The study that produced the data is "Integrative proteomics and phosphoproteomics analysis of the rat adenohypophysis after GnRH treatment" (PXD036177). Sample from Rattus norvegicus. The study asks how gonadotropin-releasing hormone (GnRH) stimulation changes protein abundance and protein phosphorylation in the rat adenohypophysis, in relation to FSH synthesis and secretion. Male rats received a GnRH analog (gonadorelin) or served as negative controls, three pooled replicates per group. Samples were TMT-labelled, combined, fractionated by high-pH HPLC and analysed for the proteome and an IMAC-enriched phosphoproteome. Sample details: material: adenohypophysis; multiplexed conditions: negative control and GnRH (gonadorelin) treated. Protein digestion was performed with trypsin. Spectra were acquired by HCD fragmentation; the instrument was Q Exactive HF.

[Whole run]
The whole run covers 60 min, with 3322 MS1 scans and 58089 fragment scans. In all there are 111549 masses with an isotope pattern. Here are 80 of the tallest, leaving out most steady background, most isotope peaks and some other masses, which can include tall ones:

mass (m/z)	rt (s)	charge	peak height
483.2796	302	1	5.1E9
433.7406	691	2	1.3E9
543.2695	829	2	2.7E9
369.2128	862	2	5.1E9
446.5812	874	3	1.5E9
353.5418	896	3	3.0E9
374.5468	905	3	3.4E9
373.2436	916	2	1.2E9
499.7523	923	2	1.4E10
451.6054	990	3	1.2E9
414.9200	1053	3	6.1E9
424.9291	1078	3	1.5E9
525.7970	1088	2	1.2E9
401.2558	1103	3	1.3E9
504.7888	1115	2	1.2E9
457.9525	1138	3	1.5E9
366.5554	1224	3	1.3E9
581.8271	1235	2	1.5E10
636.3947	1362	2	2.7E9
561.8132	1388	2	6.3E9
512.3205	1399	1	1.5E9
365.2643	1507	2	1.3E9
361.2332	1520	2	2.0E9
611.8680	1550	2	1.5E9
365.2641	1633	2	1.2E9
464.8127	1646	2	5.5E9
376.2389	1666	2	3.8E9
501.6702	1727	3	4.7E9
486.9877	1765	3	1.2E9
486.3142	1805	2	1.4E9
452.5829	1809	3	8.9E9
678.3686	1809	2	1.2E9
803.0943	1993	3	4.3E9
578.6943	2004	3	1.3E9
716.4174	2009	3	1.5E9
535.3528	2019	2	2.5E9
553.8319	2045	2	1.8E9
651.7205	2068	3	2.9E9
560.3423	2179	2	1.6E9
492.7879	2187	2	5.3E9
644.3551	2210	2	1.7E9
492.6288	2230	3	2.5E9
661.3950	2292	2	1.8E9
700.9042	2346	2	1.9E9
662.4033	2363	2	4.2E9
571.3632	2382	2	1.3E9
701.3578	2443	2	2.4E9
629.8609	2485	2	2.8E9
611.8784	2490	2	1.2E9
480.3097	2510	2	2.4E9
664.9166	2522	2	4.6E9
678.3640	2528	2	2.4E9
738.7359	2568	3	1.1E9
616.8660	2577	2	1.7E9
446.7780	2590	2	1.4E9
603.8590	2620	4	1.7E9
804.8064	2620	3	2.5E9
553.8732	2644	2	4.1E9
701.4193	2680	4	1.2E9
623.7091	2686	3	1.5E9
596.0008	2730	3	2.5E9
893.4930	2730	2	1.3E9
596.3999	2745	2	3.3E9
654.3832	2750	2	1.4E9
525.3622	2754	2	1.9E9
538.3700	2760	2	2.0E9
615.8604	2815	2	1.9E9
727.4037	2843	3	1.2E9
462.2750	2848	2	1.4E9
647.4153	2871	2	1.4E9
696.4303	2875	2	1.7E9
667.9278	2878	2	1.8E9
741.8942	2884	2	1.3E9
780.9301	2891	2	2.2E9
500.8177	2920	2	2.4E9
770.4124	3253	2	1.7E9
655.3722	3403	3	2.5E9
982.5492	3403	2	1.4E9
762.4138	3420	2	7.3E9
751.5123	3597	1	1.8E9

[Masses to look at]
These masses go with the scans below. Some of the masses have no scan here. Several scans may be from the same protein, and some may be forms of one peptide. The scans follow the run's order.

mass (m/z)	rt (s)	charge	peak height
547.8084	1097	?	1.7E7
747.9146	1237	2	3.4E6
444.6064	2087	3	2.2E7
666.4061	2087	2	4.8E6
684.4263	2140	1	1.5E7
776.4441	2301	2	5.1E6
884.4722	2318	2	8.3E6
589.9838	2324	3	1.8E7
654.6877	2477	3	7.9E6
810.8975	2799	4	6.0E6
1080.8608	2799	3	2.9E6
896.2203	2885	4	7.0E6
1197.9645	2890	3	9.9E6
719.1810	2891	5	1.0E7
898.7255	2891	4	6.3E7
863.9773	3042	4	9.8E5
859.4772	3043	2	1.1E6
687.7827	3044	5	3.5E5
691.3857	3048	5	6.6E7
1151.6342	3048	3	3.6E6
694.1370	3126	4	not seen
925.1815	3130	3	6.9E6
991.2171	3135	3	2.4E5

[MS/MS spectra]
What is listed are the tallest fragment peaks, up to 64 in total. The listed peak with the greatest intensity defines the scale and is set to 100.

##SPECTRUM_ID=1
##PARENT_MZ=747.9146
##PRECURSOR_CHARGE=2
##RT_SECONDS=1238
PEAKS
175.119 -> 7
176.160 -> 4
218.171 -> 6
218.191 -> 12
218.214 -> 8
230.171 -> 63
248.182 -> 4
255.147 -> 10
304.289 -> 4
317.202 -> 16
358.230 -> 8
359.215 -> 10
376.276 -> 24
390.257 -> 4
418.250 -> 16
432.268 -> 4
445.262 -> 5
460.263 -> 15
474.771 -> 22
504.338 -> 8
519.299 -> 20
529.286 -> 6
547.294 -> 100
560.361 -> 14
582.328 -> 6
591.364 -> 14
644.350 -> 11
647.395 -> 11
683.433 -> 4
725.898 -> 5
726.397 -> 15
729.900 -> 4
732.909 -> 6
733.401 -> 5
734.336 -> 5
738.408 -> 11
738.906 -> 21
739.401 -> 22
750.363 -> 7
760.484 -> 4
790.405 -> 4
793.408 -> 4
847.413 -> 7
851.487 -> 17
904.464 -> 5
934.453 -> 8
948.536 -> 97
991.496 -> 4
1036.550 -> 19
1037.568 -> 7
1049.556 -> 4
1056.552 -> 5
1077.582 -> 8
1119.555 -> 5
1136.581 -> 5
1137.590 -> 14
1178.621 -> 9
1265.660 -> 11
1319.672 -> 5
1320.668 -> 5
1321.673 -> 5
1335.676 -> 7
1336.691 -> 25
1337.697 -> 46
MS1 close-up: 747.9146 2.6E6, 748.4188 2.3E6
Marked peaks:
376.28	y1+ +K(+229.16)
504.34	y2+ +Q
591.36	y3+ +S
851.49	y5+ +PY
948.54	y6+ +P
474.77	y6++
1077.58	y7+ +E
1178.62	y8+ +T
317.20	b1+ +(+229.16)-S
418.25	b2+ +T
547.29	b3+ +E
644.35	b4+ +P
904.46	b6+ +PY
991.50	b7+ +S
1119.56	b8+ +Q
529.29	b3-H2O+
390.26	a2+
519.30	a3+
738.91	prec-H2O++
739.40	prec-NH3++
230.17	intact tag
ID: (+229.16)-STEPPYSQK(+229.16)
Assignment confidence: firm, 99%

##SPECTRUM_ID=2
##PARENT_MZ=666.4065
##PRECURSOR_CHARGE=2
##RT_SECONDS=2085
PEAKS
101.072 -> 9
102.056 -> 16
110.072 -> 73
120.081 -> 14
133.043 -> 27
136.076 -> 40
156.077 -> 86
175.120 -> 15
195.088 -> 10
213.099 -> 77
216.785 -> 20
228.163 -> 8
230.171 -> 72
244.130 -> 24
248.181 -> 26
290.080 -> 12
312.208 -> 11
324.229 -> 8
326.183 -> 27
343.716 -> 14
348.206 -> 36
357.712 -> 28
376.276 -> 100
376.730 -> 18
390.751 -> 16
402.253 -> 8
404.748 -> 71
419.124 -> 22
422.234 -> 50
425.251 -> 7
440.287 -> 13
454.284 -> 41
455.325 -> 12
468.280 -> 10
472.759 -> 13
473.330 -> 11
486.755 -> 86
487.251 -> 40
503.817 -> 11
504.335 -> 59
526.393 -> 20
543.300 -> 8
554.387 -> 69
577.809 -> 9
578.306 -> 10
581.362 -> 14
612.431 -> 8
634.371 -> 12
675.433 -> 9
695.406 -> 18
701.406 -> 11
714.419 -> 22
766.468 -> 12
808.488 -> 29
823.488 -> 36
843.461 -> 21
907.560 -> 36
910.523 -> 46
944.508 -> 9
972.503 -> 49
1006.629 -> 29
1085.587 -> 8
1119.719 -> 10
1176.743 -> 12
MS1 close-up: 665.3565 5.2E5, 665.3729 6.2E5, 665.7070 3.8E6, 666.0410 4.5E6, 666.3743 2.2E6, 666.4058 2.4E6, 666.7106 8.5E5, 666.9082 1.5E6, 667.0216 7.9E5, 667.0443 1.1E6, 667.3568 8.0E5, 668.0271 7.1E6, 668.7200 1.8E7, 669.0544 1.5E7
Marked peaks:
156.08	y1+ +H
213.10	y2+ +G
326.18	y3+ +I
425.25	y4+ +V
468.28	b2+ +(+229.16)-TH
581.36	b3+ +I
695.41	b4+ +N
808.49	b5+ +I
404.75	b5++
907.56	b6+ +V
454.28	b6++
1006.63	b7+ +V
503.82	b7++
1119.72	b8+ +I
1176.74	b9+ +G
195.09	y2-H2O+
440.29	a2+
110.07	imm H
230.17	intact tag
ID: (+229.16)-THINIVVIGH
Assignment confidence: firm, 99%

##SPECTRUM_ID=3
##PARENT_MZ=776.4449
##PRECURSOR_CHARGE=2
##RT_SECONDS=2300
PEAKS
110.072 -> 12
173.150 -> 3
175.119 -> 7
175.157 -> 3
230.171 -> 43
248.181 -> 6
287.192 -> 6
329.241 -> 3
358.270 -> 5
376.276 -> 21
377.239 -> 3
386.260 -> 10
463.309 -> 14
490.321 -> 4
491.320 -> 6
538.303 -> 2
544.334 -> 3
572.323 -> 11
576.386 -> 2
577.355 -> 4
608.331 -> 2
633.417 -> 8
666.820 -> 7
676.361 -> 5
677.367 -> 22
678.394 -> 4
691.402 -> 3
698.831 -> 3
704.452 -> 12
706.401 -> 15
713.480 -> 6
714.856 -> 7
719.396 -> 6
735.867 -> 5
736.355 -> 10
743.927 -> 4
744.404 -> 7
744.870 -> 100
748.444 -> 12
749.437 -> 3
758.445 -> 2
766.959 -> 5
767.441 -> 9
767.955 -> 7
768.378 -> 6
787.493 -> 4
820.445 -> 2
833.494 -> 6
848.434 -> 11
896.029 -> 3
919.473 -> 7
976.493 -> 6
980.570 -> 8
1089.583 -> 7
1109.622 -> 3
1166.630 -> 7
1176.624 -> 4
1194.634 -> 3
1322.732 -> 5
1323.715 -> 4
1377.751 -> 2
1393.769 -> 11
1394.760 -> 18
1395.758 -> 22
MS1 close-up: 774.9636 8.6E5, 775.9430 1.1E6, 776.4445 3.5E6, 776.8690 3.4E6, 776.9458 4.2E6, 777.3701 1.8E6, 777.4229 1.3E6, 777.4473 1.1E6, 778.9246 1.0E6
Marked peaks:
376.28	y1+ +K(+229.16)
463.31	y2+ +S
576.39	y3+ +I
633.42	y4+ +G
704.45	y5+ +A
833.49	y6+ +E
980.57	y7+ +F
1109.62	y8+ +E
1166.63	y9+ +G
287.19	b1+ +(+229.16)-G
386.26	b2+ +V
572.32	b4+ +GE
719.40	b5+ +F
848.43	b6+ +E
919.47	b7+ +A
976.49	b8+ +G
1089.58	b9+ +I
1176.62	b10+ +S
358.27	a2+
544.33	a4+
691.40	a5+
820.45	a6+
767.44	prec-H2O++
230.17	intact tag
ID: (+229.16)-GVGEFEAGISK(+229.16)
Assignment confidence: firm, 99%

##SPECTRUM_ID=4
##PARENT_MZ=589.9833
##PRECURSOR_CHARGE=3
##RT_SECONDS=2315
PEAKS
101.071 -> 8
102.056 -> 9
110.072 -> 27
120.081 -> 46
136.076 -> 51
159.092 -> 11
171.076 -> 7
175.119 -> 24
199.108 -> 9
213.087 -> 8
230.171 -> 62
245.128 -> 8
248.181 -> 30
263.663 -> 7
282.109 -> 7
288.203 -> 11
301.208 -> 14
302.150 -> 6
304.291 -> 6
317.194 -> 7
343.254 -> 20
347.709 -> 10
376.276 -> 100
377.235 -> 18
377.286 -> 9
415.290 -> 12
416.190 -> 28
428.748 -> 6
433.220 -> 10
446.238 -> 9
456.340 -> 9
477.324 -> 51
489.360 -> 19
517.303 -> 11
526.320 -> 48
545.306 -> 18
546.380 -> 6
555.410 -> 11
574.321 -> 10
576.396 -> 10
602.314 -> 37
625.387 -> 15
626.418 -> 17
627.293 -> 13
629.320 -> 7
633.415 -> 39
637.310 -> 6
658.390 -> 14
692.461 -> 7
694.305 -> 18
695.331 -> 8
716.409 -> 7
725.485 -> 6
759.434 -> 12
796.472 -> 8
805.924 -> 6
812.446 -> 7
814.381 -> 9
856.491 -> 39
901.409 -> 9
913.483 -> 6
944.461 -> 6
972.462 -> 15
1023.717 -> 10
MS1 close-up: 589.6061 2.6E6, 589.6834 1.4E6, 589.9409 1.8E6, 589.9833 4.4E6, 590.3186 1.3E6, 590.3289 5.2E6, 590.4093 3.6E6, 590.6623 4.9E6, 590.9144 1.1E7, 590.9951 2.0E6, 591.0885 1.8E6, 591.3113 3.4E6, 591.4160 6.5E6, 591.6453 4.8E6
Marked peaks:
376.28	y1+ +K(+229.16)
477.32	y2+ +T
576.40	y3+ +V
633.42	y4+ +G
796.47	y5+ +Y
602.31	b3+ +(+229.16)-EGW
972.46	b7+
574.32	a3+
102.06	imm E
136.08	imm Y
159.09	imm W
230.17	intact tag
ID: (+229.16)-EGWPN(+0.98)SAYGVTK(+229.16)
Assignment confidence: good, 95%

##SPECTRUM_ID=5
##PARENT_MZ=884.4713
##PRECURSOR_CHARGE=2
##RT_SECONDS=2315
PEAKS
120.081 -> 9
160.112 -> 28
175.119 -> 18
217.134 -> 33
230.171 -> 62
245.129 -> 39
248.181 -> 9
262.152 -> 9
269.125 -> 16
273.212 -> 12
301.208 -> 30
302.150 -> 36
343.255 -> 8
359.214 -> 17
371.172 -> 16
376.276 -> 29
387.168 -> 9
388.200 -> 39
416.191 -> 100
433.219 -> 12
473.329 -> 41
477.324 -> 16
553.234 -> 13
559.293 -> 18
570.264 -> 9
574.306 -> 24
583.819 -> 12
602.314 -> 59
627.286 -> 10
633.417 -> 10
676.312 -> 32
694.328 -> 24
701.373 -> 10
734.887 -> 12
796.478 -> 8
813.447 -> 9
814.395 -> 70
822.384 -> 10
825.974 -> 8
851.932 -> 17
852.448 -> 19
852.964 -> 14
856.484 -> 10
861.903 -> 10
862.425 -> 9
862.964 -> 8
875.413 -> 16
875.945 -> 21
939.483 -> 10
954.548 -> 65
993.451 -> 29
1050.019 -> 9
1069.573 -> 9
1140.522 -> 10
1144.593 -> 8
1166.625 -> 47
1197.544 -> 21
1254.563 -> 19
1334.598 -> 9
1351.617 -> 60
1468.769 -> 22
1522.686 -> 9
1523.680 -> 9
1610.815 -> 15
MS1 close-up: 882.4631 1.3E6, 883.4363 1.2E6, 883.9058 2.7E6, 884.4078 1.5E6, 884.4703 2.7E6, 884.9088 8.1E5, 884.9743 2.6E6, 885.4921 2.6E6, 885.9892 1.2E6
The same neutral mass as scan 4, at another charge and at about the same time. The peaks in common include scan 4's b3+, y1+, y2+, y4+ and y5+.
Marked peaks:
376.28	y1+ +K(+229.16)
477.32	y2+ +T
633.42	y4+ +GV
796.48	y5+ +Y
954.55	y7+ +SA
1069.57	y8+ +N(+0.98)
1166.63	y9+ +P
583.82	y9++
359.21	b1+ +(+229.16)-E
602.31	b3+ +GW
814.40	b5+ +PN(+0.98)
230.17	intact tag
ID: (+229.16)-EGWPN(+0.98)SAYGVTK(+229.16)
Assignment confidence: firm, 99%

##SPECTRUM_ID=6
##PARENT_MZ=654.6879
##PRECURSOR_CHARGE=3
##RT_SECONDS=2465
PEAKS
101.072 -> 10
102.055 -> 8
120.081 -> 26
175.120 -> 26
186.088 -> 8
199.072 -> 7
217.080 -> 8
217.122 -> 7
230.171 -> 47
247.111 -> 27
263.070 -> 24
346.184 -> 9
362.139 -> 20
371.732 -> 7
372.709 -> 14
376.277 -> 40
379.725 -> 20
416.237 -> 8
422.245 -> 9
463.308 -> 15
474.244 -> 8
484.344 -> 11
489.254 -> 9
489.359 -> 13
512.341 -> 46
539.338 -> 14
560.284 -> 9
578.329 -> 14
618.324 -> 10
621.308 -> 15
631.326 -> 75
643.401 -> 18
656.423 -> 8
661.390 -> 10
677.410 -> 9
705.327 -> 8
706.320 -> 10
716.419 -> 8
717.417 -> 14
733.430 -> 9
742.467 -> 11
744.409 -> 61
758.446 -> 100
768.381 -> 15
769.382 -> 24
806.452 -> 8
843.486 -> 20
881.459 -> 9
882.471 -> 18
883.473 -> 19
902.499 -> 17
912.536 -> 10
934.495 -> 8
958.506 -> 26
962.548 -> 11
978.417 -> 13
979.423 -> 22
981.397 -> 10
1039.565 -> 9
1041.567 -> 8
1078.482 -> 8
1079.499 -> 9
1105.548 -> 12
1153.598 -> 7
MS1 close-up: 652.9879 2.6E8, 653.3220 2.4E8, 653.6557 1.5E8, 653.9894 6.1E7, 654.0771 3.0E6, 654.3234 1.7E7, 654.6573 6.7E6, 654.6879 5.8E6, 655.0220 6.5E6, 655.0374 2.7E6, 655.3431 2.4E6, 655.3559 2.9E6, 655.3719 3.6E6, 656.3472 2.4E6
Marked peaks:
247.11	y2+ +PM
661.39	y4+ +GK(+229.16)
758.45	y5+ +P
379.73	y5++
489.25	b3+ +(+229.16)-SGD
560.28	b4+ +A
631.33	b5+ +A
744.41	b6+ +I
843.49	b7+ +V
958.51	b8+ +D
1105.55	b9+ +M(+15.99)
716.42	a6+
362.14	internal VDM(+15.99)
512.34	internal PGK(+229.16)
230.17	intact tag
ID: (+229.16)-SGDAAIVDM(+15.99)VPGK(+229.16)PM
Assignment confidence: firm, 99%

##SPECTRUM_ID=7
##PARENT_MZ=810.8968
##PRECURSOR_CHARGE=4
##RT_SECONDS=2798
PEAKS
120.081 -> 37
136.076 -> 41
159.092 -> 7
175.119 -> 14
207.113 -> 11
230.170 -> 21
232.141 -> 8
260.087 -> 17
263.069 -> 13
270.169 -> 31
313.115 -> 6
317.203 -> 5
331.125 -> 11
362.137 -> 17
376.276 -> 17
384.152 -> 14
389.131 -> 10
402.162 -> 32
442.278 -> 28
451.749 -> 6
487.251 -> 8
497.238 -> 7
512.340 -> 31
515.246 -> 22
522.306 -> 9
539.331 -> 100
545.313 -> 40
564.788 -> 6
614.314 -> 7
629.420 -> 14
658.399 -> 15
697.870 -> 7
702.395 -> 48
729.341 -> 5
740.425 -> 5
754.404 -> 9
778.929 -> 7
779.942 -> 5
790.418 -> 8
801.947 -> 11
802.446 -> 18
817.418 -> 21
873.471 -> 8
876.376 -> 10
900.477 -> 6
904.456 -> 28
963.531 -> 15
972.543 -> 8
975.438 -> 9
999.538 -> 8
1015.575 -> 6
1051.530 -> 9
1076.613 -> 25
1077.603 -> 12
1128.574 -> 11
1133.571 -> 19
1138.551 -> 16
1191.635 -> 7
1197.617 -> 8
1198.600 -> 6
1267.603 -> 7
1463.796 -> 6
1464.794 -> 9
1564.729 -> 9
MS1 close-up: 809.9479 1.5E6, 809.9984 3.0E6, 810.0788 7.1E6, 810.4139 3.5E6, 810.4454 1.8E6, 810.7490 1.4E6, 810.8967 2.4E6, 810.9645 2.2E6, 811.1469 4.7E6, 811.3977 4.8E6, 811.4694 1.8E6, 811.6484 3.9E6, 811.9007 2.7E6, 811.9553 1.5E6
Marked peaks:
175.12	y1+ +R
232.14	y2+ +G
442.28	y4+ +PL
539.33	y5+ +P
270.17	y5++
702.40	y6+ +Y
817.42	y7+ +D
904.46	y8+ +S
1051.53	y9+ +F
1138.55	y10+ +S
1267.60	y11+ +E
1133.57	y18++
260.09	b3+ +SGD
331.13	b4+ +A
402.16	b5+ +A
515.25	b6+ +I
614.31	b7+ +V
729.34	b8+ +D
876.38	b9+ +M(+15.99)
975.44	b10+ +V
522.31	y5-NH3+
313.12	b4-H2O+
384.15	b5-H2O+
497.24	b6-H2O+
487.25	a6+
263.07	internal DM(+15.99)
362.14	internal VDM(+15.99)
389.13	internal PMC(+57.02)
512.34	internal PGK(+229.16)
120.08	imm F
136.08	imm Y
230.17	intact tag
ID: SGDAAIVDM(+15.99)VPGK(+229.16)PMC(+57.02)VESFSDYPPLGR
Assignment confidence: firm, 98%

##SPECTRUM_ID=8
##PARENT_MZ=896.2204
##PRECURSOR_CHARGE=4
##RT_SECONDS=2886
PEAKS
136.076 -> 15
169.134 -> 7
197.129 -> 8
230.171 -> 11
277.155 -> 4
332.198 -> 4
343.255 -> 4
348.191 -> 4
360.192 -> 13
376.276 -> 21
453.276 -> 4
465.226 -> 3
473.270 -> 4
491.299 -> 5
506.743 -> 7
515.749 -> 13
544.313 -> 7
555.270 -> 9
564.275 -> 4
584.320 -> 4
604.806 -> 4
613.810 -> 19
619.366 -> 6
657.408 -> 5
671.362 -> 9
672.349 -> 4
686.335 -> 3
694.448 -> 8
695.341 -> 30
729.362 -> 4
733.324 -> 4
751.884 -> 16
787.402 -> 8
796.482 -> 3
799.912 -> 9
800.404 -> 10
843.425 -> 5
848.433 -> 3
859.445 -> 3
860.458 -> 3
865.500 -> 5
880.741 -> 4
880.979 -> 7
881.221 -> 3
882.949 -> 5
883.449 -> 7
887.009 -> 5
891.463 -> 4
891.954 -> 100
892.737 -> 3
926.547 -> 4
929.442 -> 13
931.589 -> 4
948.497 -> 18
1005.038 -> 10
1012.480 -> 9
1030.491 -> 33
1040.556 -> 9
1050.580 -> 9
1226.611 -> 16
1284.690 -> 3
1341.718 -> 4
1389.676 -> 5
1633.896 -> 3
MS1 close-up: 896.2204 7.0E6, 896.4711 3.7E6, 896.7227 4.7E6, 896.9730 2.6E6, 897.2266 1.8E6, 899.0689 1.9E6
Marked peaks:
376.28	y1+ +K(+229.16)
491.30	y2+ +D
619.37	y3+ +Q
865.50	y5+ +FV
1050.58	y7+ +GQ
1284.69	y9+ +PH
1341.72	y10+ +G
671.36	y10++
799.91	y13++ +GAE
843.43	y14++ +S
891.95	y15++ +P
948.50	y16++ +L
1005.04	y17++ +L
1040.56	y18++ +A
729.36	b5+
800.40	b6+ +A
929.44	b7+ +E
1030.49	b8+ +T
1226.61	b10+ +PV
1389.68	b11+ +Y
882.95	y15-H2O++
883.45	y15-NH3++
1012.48	b8-H2O+
169.13	internal PV-CO
197.13	internal PV
277.16	internal YL
348.19	internal YLA
360.19	internal PVY
544.31	internal PVYLA
136.08	imm Y
230.17	intact tag
ID: (+229.16)-SPEEGAETPVYLALLPSGAEGPHGQFVQDK(+229.16)
Assignment confidence: firm, 99%

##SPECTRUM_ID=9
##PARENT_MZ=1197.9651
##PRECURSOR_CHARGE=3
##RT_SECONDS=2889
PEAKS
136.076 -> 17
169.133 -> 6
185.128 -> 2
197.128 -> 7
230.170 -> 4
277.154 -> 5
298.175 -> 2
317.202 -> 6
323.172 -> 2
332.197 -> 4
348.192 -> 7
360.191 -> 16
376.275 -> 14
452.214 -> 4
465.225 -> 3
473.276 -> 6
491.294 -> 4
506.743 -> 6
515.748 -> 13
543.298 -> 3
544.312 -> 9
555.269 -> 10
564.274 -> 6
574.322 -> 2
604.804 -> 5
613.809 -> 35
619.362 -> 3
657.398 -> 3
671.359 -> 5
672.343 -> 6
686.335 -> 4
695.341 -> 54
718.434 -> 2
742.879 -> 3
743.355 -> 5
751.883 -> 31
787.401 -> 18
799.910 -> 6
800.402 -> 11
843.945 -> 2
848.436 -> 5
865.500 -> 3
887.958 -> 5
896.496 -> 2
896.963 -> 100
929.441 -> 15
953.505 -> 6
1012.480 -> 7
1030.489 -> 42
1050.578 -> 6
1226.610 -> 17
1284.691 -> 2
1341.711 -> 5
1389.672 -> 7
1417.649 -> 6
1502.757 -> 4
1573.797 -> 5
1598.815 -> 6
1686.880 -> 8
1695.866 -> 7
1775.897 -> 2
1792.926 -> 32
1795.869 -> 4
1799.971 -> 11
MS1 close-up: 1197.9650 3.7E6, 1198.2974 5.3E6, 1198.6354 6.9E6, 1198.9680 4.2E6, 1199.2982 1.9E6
Marked peaks:
376.28	y1+ +K(+229.16)
619.36	y3+ +QD
718.43	y4+ +V
865.50	y5+ +F
1050.58	y7+ +GQ
1284.69	y9+ +PH
1341.71	y10+ +G
671.36	y10++
1598.82	y13+ +GAE
799.91	y13++
1695.87	y14+ +P
848.44	y14++
1792.93	y15+ +P
896.96	y15++
953.51	y16++ +L
317.20	b1+ +(+229.16)-S
543.30	b3+ +PE
672.34	b4+ +E
800.40	b6+ +GA
929.44	b7+ +E
1030.49	b8+ +T
1226.61	b10+ +PV
1389.67	b11+ +Y
1502.76	b12+ +L
1573.80	b13+ +A
1686.88	b14+ +L
1799.97	b15+ +L
1775.90	y15-NH3+
887.96	y15-H2O++
1012.48	b8-H2O+
169.13	internal PV-CO
185.13	internal LA
197.13	internal PV
277.15	internal YL
298.18	internal TPV
323.17	internal PPGA
348.19	internal YLA
360.19	internal PVY
452.21	internal PPGAE
473.28	internal PVYL
544.31	internal PVYLA
657.40	internal PVYLAL
136.08	imm Y
230.17	intact tag
ID: (+229.16)-SPEEGAETPVYLALLPPGAEGPHGQFVQDK(+229.16)
Assignment confidence: firm, 99%

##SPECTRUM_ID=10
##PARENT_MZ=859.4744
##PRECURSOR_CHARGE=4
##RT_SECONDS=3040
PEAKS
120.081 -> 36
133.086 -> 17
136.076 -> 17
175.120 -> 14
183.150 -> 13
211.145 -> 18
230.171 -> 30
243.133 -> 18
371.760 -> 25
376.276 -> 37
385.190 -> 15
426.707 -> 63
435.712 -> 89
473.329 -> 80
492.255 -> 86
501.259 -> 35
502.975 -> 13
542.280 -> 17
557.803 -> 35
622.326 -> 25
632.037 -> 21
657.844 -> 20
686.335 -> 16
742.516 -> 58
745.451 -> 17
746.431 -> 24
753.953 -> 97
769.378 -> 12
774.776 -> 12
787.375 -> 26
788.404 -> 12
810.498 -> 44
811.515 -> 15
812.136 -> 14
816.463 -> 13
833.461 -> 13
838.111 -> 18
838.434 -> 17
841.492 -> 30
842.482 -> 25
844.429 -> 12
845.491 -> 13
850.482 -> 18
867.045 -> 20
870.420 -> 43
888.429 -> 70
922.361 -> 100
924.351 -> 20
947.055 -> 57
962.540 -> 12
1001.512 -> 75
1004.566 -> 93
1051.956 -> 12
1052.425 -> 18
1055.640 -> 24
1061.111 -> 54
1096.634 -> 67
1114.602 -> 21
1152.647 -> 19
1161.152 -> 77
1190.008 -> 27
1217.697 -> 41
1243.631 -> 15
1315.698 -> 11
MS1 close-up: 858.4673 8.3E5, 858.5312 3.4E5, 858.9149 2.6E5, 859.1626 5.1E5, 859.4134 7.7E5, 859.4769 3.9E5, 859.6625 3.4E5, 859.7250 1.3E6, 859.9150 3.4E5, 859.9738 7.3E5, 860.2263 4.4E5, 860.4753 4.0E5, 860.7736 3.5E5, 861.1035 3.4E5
Marked peaks:
175.12	y1+ +R
742.52	y4+ +K(+229.16)PL
371.76	y4++
1055.64	y7+ +PTD
753.95	y11++
502.98	y11+++
810.50	y12++ +L
867.05	y13++ +I
947.06	y14++ +C(+57.02)
1004.57	y15++ +D
1061.11	y16++ +L
1096.63	y17++ +A
1161.15	y18++ +E
1217.70	y19++ +L
812.14	y19+++
542.28	b4+
686.34	b6+ +SG
787.38	b7+ +T
888.43	b8+ +T
1001.51	b9+ +L
1114.60	b10+ +L
1243.63	b11+ +E
745.45	y11-NH3++
1152.65	y18-NH3++
769.38	b7-H2O+
870.42	b8-H2O+
183.15	internal LP-CO
211.15	internal LP
243.13	internal LE
230.17	intact tag
ID: (+229.16)-DGS(-18.01)ASGTTLLEALDC(+57.02)ILPPTRPTDK(+229.16)PLR
Assignment confidence: speculative, 35%
Competing matches: (+229.16)-D(-18.01)GSASGTTLLEALDC(+57.02)ILPPTRPTDK(+229.16)PLR - speculative, 30%; (+229.16)-DGSASGT(-18.01)TLLEALDC(+57.02)ILPPTRPTDK(+229.16)PLR - speculative, 10%; (+229.16)-DGSAS(-18.01)GTTLLEALDC(+57.02)ILPPTRPTDK(+229.16)PLR - speculative, 10%
These differ only in where the modification sits.

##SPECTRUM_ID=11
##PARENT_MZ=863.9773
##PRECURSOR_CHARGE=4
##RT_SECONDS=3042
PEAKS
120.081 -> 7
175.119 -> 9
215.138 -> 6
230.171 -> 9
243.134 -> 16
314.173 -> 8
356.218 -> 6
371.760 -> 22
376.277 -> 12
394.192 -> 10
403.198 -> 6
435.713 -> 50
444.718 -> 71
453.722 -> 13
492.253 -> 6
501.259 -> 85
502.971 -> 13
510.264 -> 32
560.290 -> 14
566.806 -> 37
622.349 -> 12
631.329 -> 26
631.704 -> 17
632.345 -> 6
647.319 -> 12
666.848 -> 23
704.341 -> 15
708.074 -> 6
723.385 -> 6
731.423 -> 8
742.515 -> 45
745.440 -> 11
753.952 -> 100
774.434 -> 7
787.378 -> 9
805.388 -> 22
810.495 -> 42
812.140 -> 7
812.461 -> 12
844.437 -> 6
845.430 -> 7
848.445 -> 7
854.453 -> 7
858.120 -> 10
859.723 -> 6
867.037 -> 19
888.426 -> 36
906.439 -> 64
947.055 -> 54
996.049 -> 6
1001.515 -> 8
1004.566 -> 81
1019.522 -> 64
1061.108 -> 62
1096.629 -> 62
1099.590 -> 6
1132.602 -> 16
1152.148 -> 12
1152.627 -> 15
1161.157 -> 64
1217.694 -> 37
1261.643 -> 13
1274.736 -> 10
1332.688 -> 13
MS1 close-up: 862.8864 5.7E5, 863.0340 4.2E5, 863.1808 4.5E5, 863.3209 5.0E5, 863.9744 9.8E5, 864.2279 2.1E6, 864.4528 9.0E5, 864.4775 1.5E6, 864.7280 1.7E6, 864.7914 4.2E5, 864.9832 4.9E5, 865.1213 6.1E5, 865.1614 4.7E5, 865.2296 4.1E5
Marked peaks:
175.12	y1+ +R
742.52	y4+ +K(+229.16)PL
371.76	y4++
753.95	y11++
502.97	y11+++
810.50	y12++ +L
867.04	y13++ +I
947.06	y14++ +C(+57.02)
631.70	y14+++
1004.57	y15++ +D
1061.11	y16++ +L
1096.63	y17++ +A
731.42	y17+++
1161.16	y18++ +E
774.43	y18+++
1217.69	y19++ +L
560.29	b4+
647.32	b5+ +S
704.34	b6+ +G
805.39	b7+ +T
906.44	b8+ +T
1019.52	b9+ +L
1132.60	b10+ +L
1261.64	b11+ +E
1332.69	b12+ +A
745.44	y11-NH3++
996.05	y15-NH3++
1152.15	y18-H2O++
1152.63	y18-NH3++
787.38	b7-H2O+
888.43	b8-H2O+
1001.52	b9-H2O+
859.72	prec-NH3++++
215.14	internal TL
243.13	internal LE
314.17	internal LEA
356.22	internal LLE
230.17	intact tag
ID: (+229.16)-DGSASGTTLLEALDC(+57.02)ILPPTRPTDK(+229.16)PLR
Assignment confidence: firm, 99%

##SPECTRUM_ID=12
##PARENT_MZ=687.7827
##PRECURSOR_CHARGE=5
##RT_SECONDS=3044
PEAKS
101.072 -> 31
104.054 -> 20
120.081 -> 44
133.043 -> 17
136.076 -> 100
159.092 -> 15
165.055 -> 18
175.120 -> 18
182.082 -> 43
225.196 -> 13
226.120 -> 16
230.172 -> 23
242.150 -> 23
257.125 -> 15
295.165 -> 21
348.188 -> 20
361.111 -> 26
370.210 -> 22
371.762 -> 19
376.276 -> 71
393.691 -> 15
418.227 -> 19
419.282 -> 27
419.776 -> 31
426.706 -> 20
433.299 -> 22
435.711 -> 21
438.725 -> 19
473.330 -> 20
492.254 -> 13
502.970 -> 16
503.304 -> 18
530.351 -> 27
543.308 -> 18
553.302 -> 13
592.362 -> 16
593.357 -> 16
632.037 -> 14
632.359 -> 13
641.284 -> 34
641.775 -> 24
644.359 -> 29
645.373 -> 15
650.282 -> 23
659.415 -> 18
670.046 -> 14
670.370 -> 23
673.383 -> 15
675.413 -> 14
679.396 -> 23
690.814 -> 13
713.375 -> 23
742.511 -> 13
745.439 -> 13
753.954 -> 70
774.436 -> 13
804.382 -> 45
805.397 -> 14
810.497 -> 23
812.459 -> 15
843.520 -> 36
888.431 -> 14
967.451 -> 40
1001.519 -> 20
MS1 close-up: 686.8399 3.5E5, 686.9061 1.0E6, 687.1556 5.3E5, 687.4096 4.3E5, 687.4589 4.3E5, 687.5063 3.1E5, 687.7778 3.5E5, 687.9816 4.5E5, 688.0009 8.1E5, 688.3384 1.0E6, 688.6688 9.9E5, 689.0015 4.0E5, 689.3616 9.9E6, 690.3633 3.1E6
Marked peaks:
175.12	y1+ +R
742.51	y4+ +K(+229.16)PL
371.76	y4++
753.95	y11++
502.97	y11+++
810.50	y12++ +L
670.05	y15+++ +DC(+57.02)I
774.44	y18+++ +EAL
805.40	b7+
888.43	b8+ +T(-18.01)
1001.52	b9+ +L
745.44	y11-NH3++
133.04	imm C(cam)
230.17	intact tag
503.30	y11+++ isotope
ID: (+229.16)-DGSASGTT(-18.01)LLEALDC(+57.02)ILPPTRPTDK(+229.16)PLR
Assignment confidence: speculative, 20%
Competing matches: (+229.16)-DGSASGTTLLEALD(-18.01)C(+57.02)ILPPTRPTDK(+229.16)PLR - speculative, 5%
These differ only in where the modification sits.

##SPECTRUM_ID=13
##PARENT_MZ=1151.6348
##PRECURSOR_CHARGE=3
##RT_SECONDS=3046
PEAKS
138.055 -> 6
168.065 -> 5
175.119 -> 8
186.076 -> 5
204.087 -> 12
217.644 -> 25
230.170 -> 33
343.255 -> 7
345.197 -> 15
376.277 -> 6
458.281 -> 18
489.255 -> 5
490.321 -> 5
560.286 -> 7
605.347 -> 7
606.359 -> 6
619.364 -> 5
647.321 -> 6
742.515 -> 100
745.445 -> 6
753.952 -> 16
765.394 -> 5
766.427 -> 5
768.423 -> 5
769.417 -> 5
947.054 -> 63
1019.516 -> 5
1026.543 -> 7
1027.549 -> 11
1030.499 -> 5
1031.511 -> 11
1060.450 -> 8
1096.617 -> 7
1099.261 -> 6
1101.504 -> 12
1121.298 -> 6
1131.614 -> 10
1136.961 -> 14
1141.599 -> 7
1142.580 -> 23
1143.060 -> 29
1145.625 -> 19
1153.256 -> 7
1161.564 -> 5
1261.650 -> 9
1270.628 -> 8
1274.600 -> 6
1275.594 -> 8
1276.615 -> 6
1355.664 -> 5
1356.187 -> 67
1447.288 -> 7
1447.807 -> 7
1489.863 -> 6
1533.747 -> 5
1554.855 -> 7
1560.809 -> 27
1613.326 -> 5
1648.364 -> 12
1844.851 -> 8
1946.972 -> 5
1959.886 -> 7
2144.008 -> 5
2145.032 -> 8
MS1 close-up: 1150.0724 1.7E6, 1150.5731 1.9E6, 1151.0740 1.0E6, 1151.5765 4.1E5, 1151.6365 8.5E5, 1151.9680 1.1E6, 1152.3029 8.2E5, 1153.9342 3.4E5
The same neutral mass as scan 11, in a different charge state and at about the same time. Shared peaks include that scan's b5+, b9+, b11+, y1+, y4+, y11++, y14++ and y17++.
Marked peaks:
175.12	y1+ +R
742.52	y4+ +K(+229.16)PL
753.95	y11++
947.05	y14++ +C(+57.02)IL
1096.62	y17++ +ALD
1447.29	y24++
1554.86	y27++ +GSA
345.20	b1+ +(+229.16)-D
489.26	b3+ +GS
560.29	b4+ +A
647.32	b5+ +S
1019.52	b9+
1261.65	b11+ +LE
1560.81	b14+ +ALD
1946.97	b17+ +C(+57.02)IL
1356.19	b24++
1489.86	y11-NH3+
745.45	y11-NH3++
1145.63	prec-H2O+++
230.17	intact tag
ID: (+229.16)-DGSASGTTLLEALDC(+57.02)ILPPTRPTDK(+229.16)PLR
Assignment confidence: good, 90%
Probably mixed in: (+229.16)-IDFYFDENPYFENK(+229.16), 2+, precursor 1150.07. Ions: y1+ 376.28, b2+ 458.28, y2+ 490.32, b3+ 605.35, y3+ 619.36, y4+ 766.43, y6+ 1026.54

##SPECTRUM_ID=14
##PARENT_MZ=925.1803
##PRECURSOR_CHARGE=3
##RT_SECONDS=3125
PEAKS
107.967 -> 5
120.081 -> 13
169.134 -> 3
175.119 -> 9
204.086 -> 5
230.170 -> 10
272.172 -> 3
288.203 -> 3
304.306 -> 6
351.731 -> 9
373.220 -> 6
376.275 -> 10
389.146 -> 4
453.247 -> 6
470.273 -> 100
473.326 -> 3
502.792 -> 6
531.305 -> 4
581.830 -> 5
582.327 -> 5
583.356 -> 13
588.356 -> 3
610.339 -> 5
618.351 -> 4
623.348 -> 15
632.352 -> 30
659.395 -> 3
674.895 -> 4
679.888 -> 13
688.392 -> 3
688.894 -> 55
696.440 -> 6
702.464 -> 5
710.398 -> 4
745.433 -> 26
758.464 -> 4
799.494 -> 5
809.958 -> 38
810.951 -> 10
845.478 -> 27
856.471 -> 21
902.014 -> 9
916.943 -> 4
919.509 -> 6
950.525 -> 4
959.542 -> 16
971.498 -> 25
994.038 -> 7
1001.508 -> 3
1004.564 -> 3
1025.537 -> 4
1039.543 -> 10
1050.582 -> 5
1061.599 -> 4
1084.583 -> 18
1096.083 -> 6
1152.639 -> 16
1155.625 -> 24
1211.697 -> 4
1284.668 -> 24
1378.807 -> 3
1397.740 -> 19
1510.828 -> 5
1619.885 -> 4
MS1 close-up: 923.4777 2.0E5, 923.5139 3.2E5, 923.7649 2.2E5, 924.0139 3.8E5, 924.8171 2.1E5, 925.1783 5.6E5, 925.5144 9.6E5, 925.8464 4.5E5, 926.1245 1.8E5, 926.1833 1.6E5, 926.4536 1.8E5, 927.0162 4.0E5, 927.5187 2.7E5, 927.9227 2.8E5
Marked peaks:
175.12	y1+ +R
373.22	y3+ +PT
470.27	y4+ +P
583.36	y5+ +L
696.44	y6+ +I
856.47	y7+ +C(+57.02)
971.50	y8+ +D
1084.58	y9+ +L
1155.63	y10+ +A
1284.67	y11+ +E
1397.74	y12+ +L
1510.83	y13+ +L
702.46	b2+ +(+229.16)-K(+229.16)D
351.73	b2++
1004.56	b6+
502.79	b6++
1061.60	b7+ +G
531.31	b7++
581.83	b8++ +T
632.35	b9++ +T
688.89	b10++ +L
745.43	b11++ +L
809.96	b12++ +E
845.48	b13++ +A
902.01	b14++ +L
959.54	b15++ +D
1039.54	b16++ +C(+57.02)
1096.08	b17++ +I
1152.64	b18++ +L
453.25	y4-NH3+
623.35	b9-H2O++
679.89	b10-H2O++
950.53	b15-H2O++
919.51	prec-NH3+++
389.15	internal LDC(+57.02)
230.17	intact tag
582.33	b8++ isotope
ID: (+229.16)-K(+229.16)DGSASGTTLLEALDC(+57.02)ILPPTR
Assignment confidence: firm, 99%

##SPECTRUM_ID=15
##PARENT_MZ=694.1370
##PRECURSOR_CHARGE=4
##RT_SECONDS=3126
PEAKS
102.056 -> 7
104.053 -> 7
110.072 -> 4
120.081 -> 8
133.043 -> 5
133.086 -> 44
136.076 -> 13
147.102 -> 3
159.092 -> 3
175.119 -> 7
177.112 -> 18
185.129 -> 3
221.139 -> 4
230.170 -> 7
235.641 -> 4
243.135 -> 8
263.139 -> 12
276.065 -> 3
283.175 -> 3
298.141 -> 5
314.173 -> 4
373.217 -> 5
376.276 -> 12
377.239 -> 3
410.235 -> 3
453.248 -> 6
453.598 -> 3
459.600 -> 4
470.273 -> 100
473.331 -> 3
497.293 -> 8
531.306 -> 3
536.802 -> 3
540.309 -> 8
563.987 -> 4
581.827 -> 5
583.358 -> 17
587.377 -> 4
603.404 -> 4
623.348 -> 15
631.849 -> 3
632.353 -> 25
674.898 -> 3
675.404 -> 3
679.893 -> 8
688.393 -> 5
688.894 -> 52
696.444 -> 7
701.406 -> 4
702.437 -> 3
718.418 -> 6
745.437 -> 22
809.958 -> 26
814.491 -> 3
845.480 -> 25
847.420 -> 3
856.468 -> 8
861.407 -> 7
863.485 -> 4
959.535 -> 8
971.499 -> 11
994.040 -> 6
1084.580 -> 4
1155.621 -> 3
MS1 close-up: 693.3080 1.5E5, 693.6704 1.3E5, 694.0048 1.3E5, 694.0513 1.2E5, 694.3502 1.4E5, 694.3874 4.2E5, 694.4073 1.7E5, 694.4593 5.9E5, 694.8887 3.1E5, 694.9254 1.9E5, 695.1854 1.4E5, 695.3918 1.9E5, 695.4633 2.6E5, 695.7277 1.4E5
The same neutral mass as scan 14, in a different charge state and at about the same time. The peaks in common include that scan's y3+, y4+, y5+, y6+, y7+, y8+, y9+ and y10+.
Marked peaks:
175.12	y1+ +R
373.22	y3+ +PT
470.27	y4+ +P
235.64	y4++
583.36	y5+ +L
696.44	y6+ +I
856.47	y7+ +C(+57.02)
971.50	y8+ +D
1084.58	y9+ +L
1155.62	y10+ +A
531.31	b7++
581.83	b8++ +T
632.35	b9++ +T
688.89	b10++ +L
745.44	b11++ +L
809.96	b12++ +E
845.48	b13++ +A
959.54	b15++ +LD
453.25	y4-NH3+
283.18	y5-H2O++
623.35	b9-H2O++
679.89	b10-H2O++
185.13	internal AL
243.14	internal LE
276.07	internal DC(+57.02)
314.17	internal LEA
102.06	imm E
133.04	imm C(cam)
230.17	intact tag
ID: (+229.16)-K(+229.16)DGSASGTTLLEALDC(+57.02)ILPPTR
Assignment confidence: firm, 99%

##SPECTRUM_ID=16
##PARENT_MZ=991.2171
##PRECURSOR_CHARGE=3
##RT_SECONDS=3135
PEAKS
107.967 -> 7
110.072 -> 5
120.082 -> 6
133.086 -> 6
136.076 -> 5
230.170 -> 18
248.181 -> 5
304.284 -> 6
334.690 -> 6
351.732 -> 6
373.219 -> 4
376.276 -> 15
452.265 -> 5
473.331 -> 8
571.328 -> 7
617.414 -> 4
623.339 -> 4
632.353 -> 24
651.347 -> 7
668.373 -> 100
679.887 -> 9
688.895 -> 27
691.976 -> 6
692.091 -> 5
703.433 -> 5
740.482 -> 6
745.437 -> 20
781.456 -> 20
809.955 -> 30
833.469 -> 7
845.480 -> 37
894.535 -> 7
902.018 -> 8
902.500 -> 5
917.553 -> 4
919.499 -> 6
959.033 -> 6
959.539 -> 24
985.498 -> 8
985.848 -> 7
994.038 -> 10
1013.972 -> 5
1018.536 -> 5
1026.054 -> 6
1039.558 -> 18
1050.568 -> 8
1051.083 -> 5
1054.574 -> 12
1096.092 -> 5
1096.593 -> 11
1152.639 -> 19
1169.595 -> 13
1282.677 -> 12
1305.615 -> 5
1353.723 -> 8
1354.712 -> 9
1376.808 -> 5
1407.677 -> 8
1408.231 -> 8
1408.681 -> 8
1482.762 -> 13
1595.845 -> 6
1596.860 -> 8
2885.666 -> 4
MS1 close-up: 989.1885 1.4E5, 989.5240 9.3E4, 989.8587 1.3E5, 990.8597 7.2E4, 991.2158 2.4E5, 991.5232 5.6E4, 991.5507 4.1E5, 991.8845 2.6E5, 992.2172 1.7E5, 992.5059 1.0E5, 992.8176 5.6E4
Against scan 14, the neutral mass is about 198.11 Da heavier. The peaks in common include that scan's b11++, b12++, b13++, b14++, b15++, b16++, b17++ and b18++. Moved by the same mass: that scan's y1+ to 373.22 (y3+ here), y3+ to 571.33 (y5+ here), y4+ to 668.37 (y6+ here), y5+ to 781.46 (y7+ here), y6+ to 894.54 (y8+ here).
Marked peaks:
373.22	y3+ +RPT
571.33	y5+ +PT
668.37	y6+ +P
334.69	y6++
781.46	y7+ +L
894.54	y8+ +I
1054.57	y9+ +C(+57.02)
1169.60	y10+ +D
1282.68	y11+ +L
1353.72	y12+ +A
1482.76	y13+ +E
1595.85	y14+ +L
351.73	b2++ +(+229.16)-K(+229.16)D
917.55	b5+ +GSA
632.35	b9++
688.90	b10++ +L
745.44	b11++ +L
809.96	b12++ +E
845.48	b13++ +A
902.02	b14++ +L
959.54	b15++ +D
1039.56	b16++ +C(+57.02)
1096.09	b17++ +I
1152.64	b18++ +L
651.35	y6-NH3+
623.34	b9-H2O++
679.89	b10-H2O++
452.27	internal PPTR
230.17	intact tag
1096.59	b17++ isotope
1596.86	y14+ isotope
ID: (+229.16)-K(+229.16)DGSASGTTLLEALDC(+57.02)ILPPTRPT
Assignment confidence: firm, 99%

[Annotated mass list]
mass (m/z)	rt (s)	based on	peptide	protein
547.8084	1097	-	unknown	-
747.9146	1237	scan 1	(+229.16)-STEPPYSQK(+229.16)	Eef1a1
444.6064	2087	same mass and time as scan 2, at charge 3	(+229.16)-THINIVVIGH	Eef1a1 (or a close relative)
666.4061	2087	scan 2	(+229.16)-THINIVVIGH	Eef1a1 (or a close relative)
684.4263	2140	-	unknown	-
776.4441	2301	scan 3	(+229.16)-GVGEFEAGISK(+229.16)	Eef1a1 (or a close relative)
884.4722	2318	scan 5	(+229.16)-EGWPN(+0.98)SAYGVTK(+229.16)	Cbr1
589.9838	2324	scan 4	(+229.16)-EGWPN(+0.98)SAYGVTK(+229.16)	Cbr1
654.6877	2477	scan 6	(+229.16)-SGDAAIVDM(+15.99)VPGK(+229.16)PM	Eef1a1
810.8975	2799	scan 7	SGDAAIVDM(+15.99)VPGK(+229.16)PMC(+57.02)VESFSDYPPLGR	Eef1a1
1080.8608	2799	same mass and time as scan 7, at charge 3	SGDAAIVDM(+15.99)VPGK(+229.16)PMC(+57.02)VESFSDYPPLGR	Eef1a1
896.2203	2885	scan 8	(+229.16)-SPEEGAETPVYLALLPSGAEGPHGQFVQDK(+229.16)	a variant or close relative of Cbr1
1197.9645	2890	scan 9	(+229.16)-SPEEGAETPVYLALLPPGAEGPHGQFVQDK(+229.16)	Cbr1
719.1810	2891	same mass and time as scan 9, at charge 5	(+229.16)-SPEEGAETPVYLALLPPGAEGPHGQFVQDK(+229.16)	Cbr1
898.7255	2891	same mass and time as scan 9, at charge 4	(+229.16)-SPEEGAETPVYLALLPPGAEGPHGQFVQDK(+229.16)	Cbr1
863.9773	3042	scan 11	(+229.16)-DGSASGTTLLEALDC(+57.02)ILPPTRPTDK(+229.16)PLR	Eef1a1
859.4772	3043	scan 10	(+229.16)-DGS(-18.01)ASGTTLLEALDC(+57.02)ILPPTRPTDK(+229.16)PLR (site uncertain)	Eef1a1
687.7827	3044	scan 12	(+229.16)-DGSASGTT(-18.01)LLEALDC(+57.02)ILPPTRPTDK(+229.16)PLR (only a guess)	Eef1a1, if the peptide is right
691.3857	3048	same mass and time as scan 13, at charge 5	(+229.16)-DGSASGTTLLEALDC(+57.02)ILPPTRPTDK(+229.16)PLR	Eef1a1
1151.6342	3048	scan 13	(+229.16)-DGSASGTTLLEALDC(+57.02)ILPPTRPTDK(+229.16)PLR	Eef1a1
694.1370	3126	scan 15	(+229.16)-K(+229.16)DGSASGTTLLEALDC(+57.02)ILPPTR	Eef1a1
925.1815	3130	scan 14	(+229.16)-K(+229.16)DGSASGTTLLEALDC(+57.02)ILPPTR	Eef1a1
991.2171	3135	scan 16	(+229.16)-K(+229.16)DGSASGTTLLEALDC(+57.02)ILPPTRPT	Eef1a1

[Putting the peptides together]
- Scans 1, 2, 3, 6, 7, 10, 11, 13, 14, 15 and 16: 8 peptides of Elongation factor 1-alpha 1 (Eef1a1, P62630). These scans cover residues 6-15, 119-129, 157-165, 219-247 and 396-423 of its 462 residues. 2 of the peptides could also come from a close relative. Scan 12 may belong here too.
- Scans 4, 5, 8 and 9: 3 peptides of Carbonyl reductase [NADPH] 1 (Cbr1, P47727) or of its close relatives.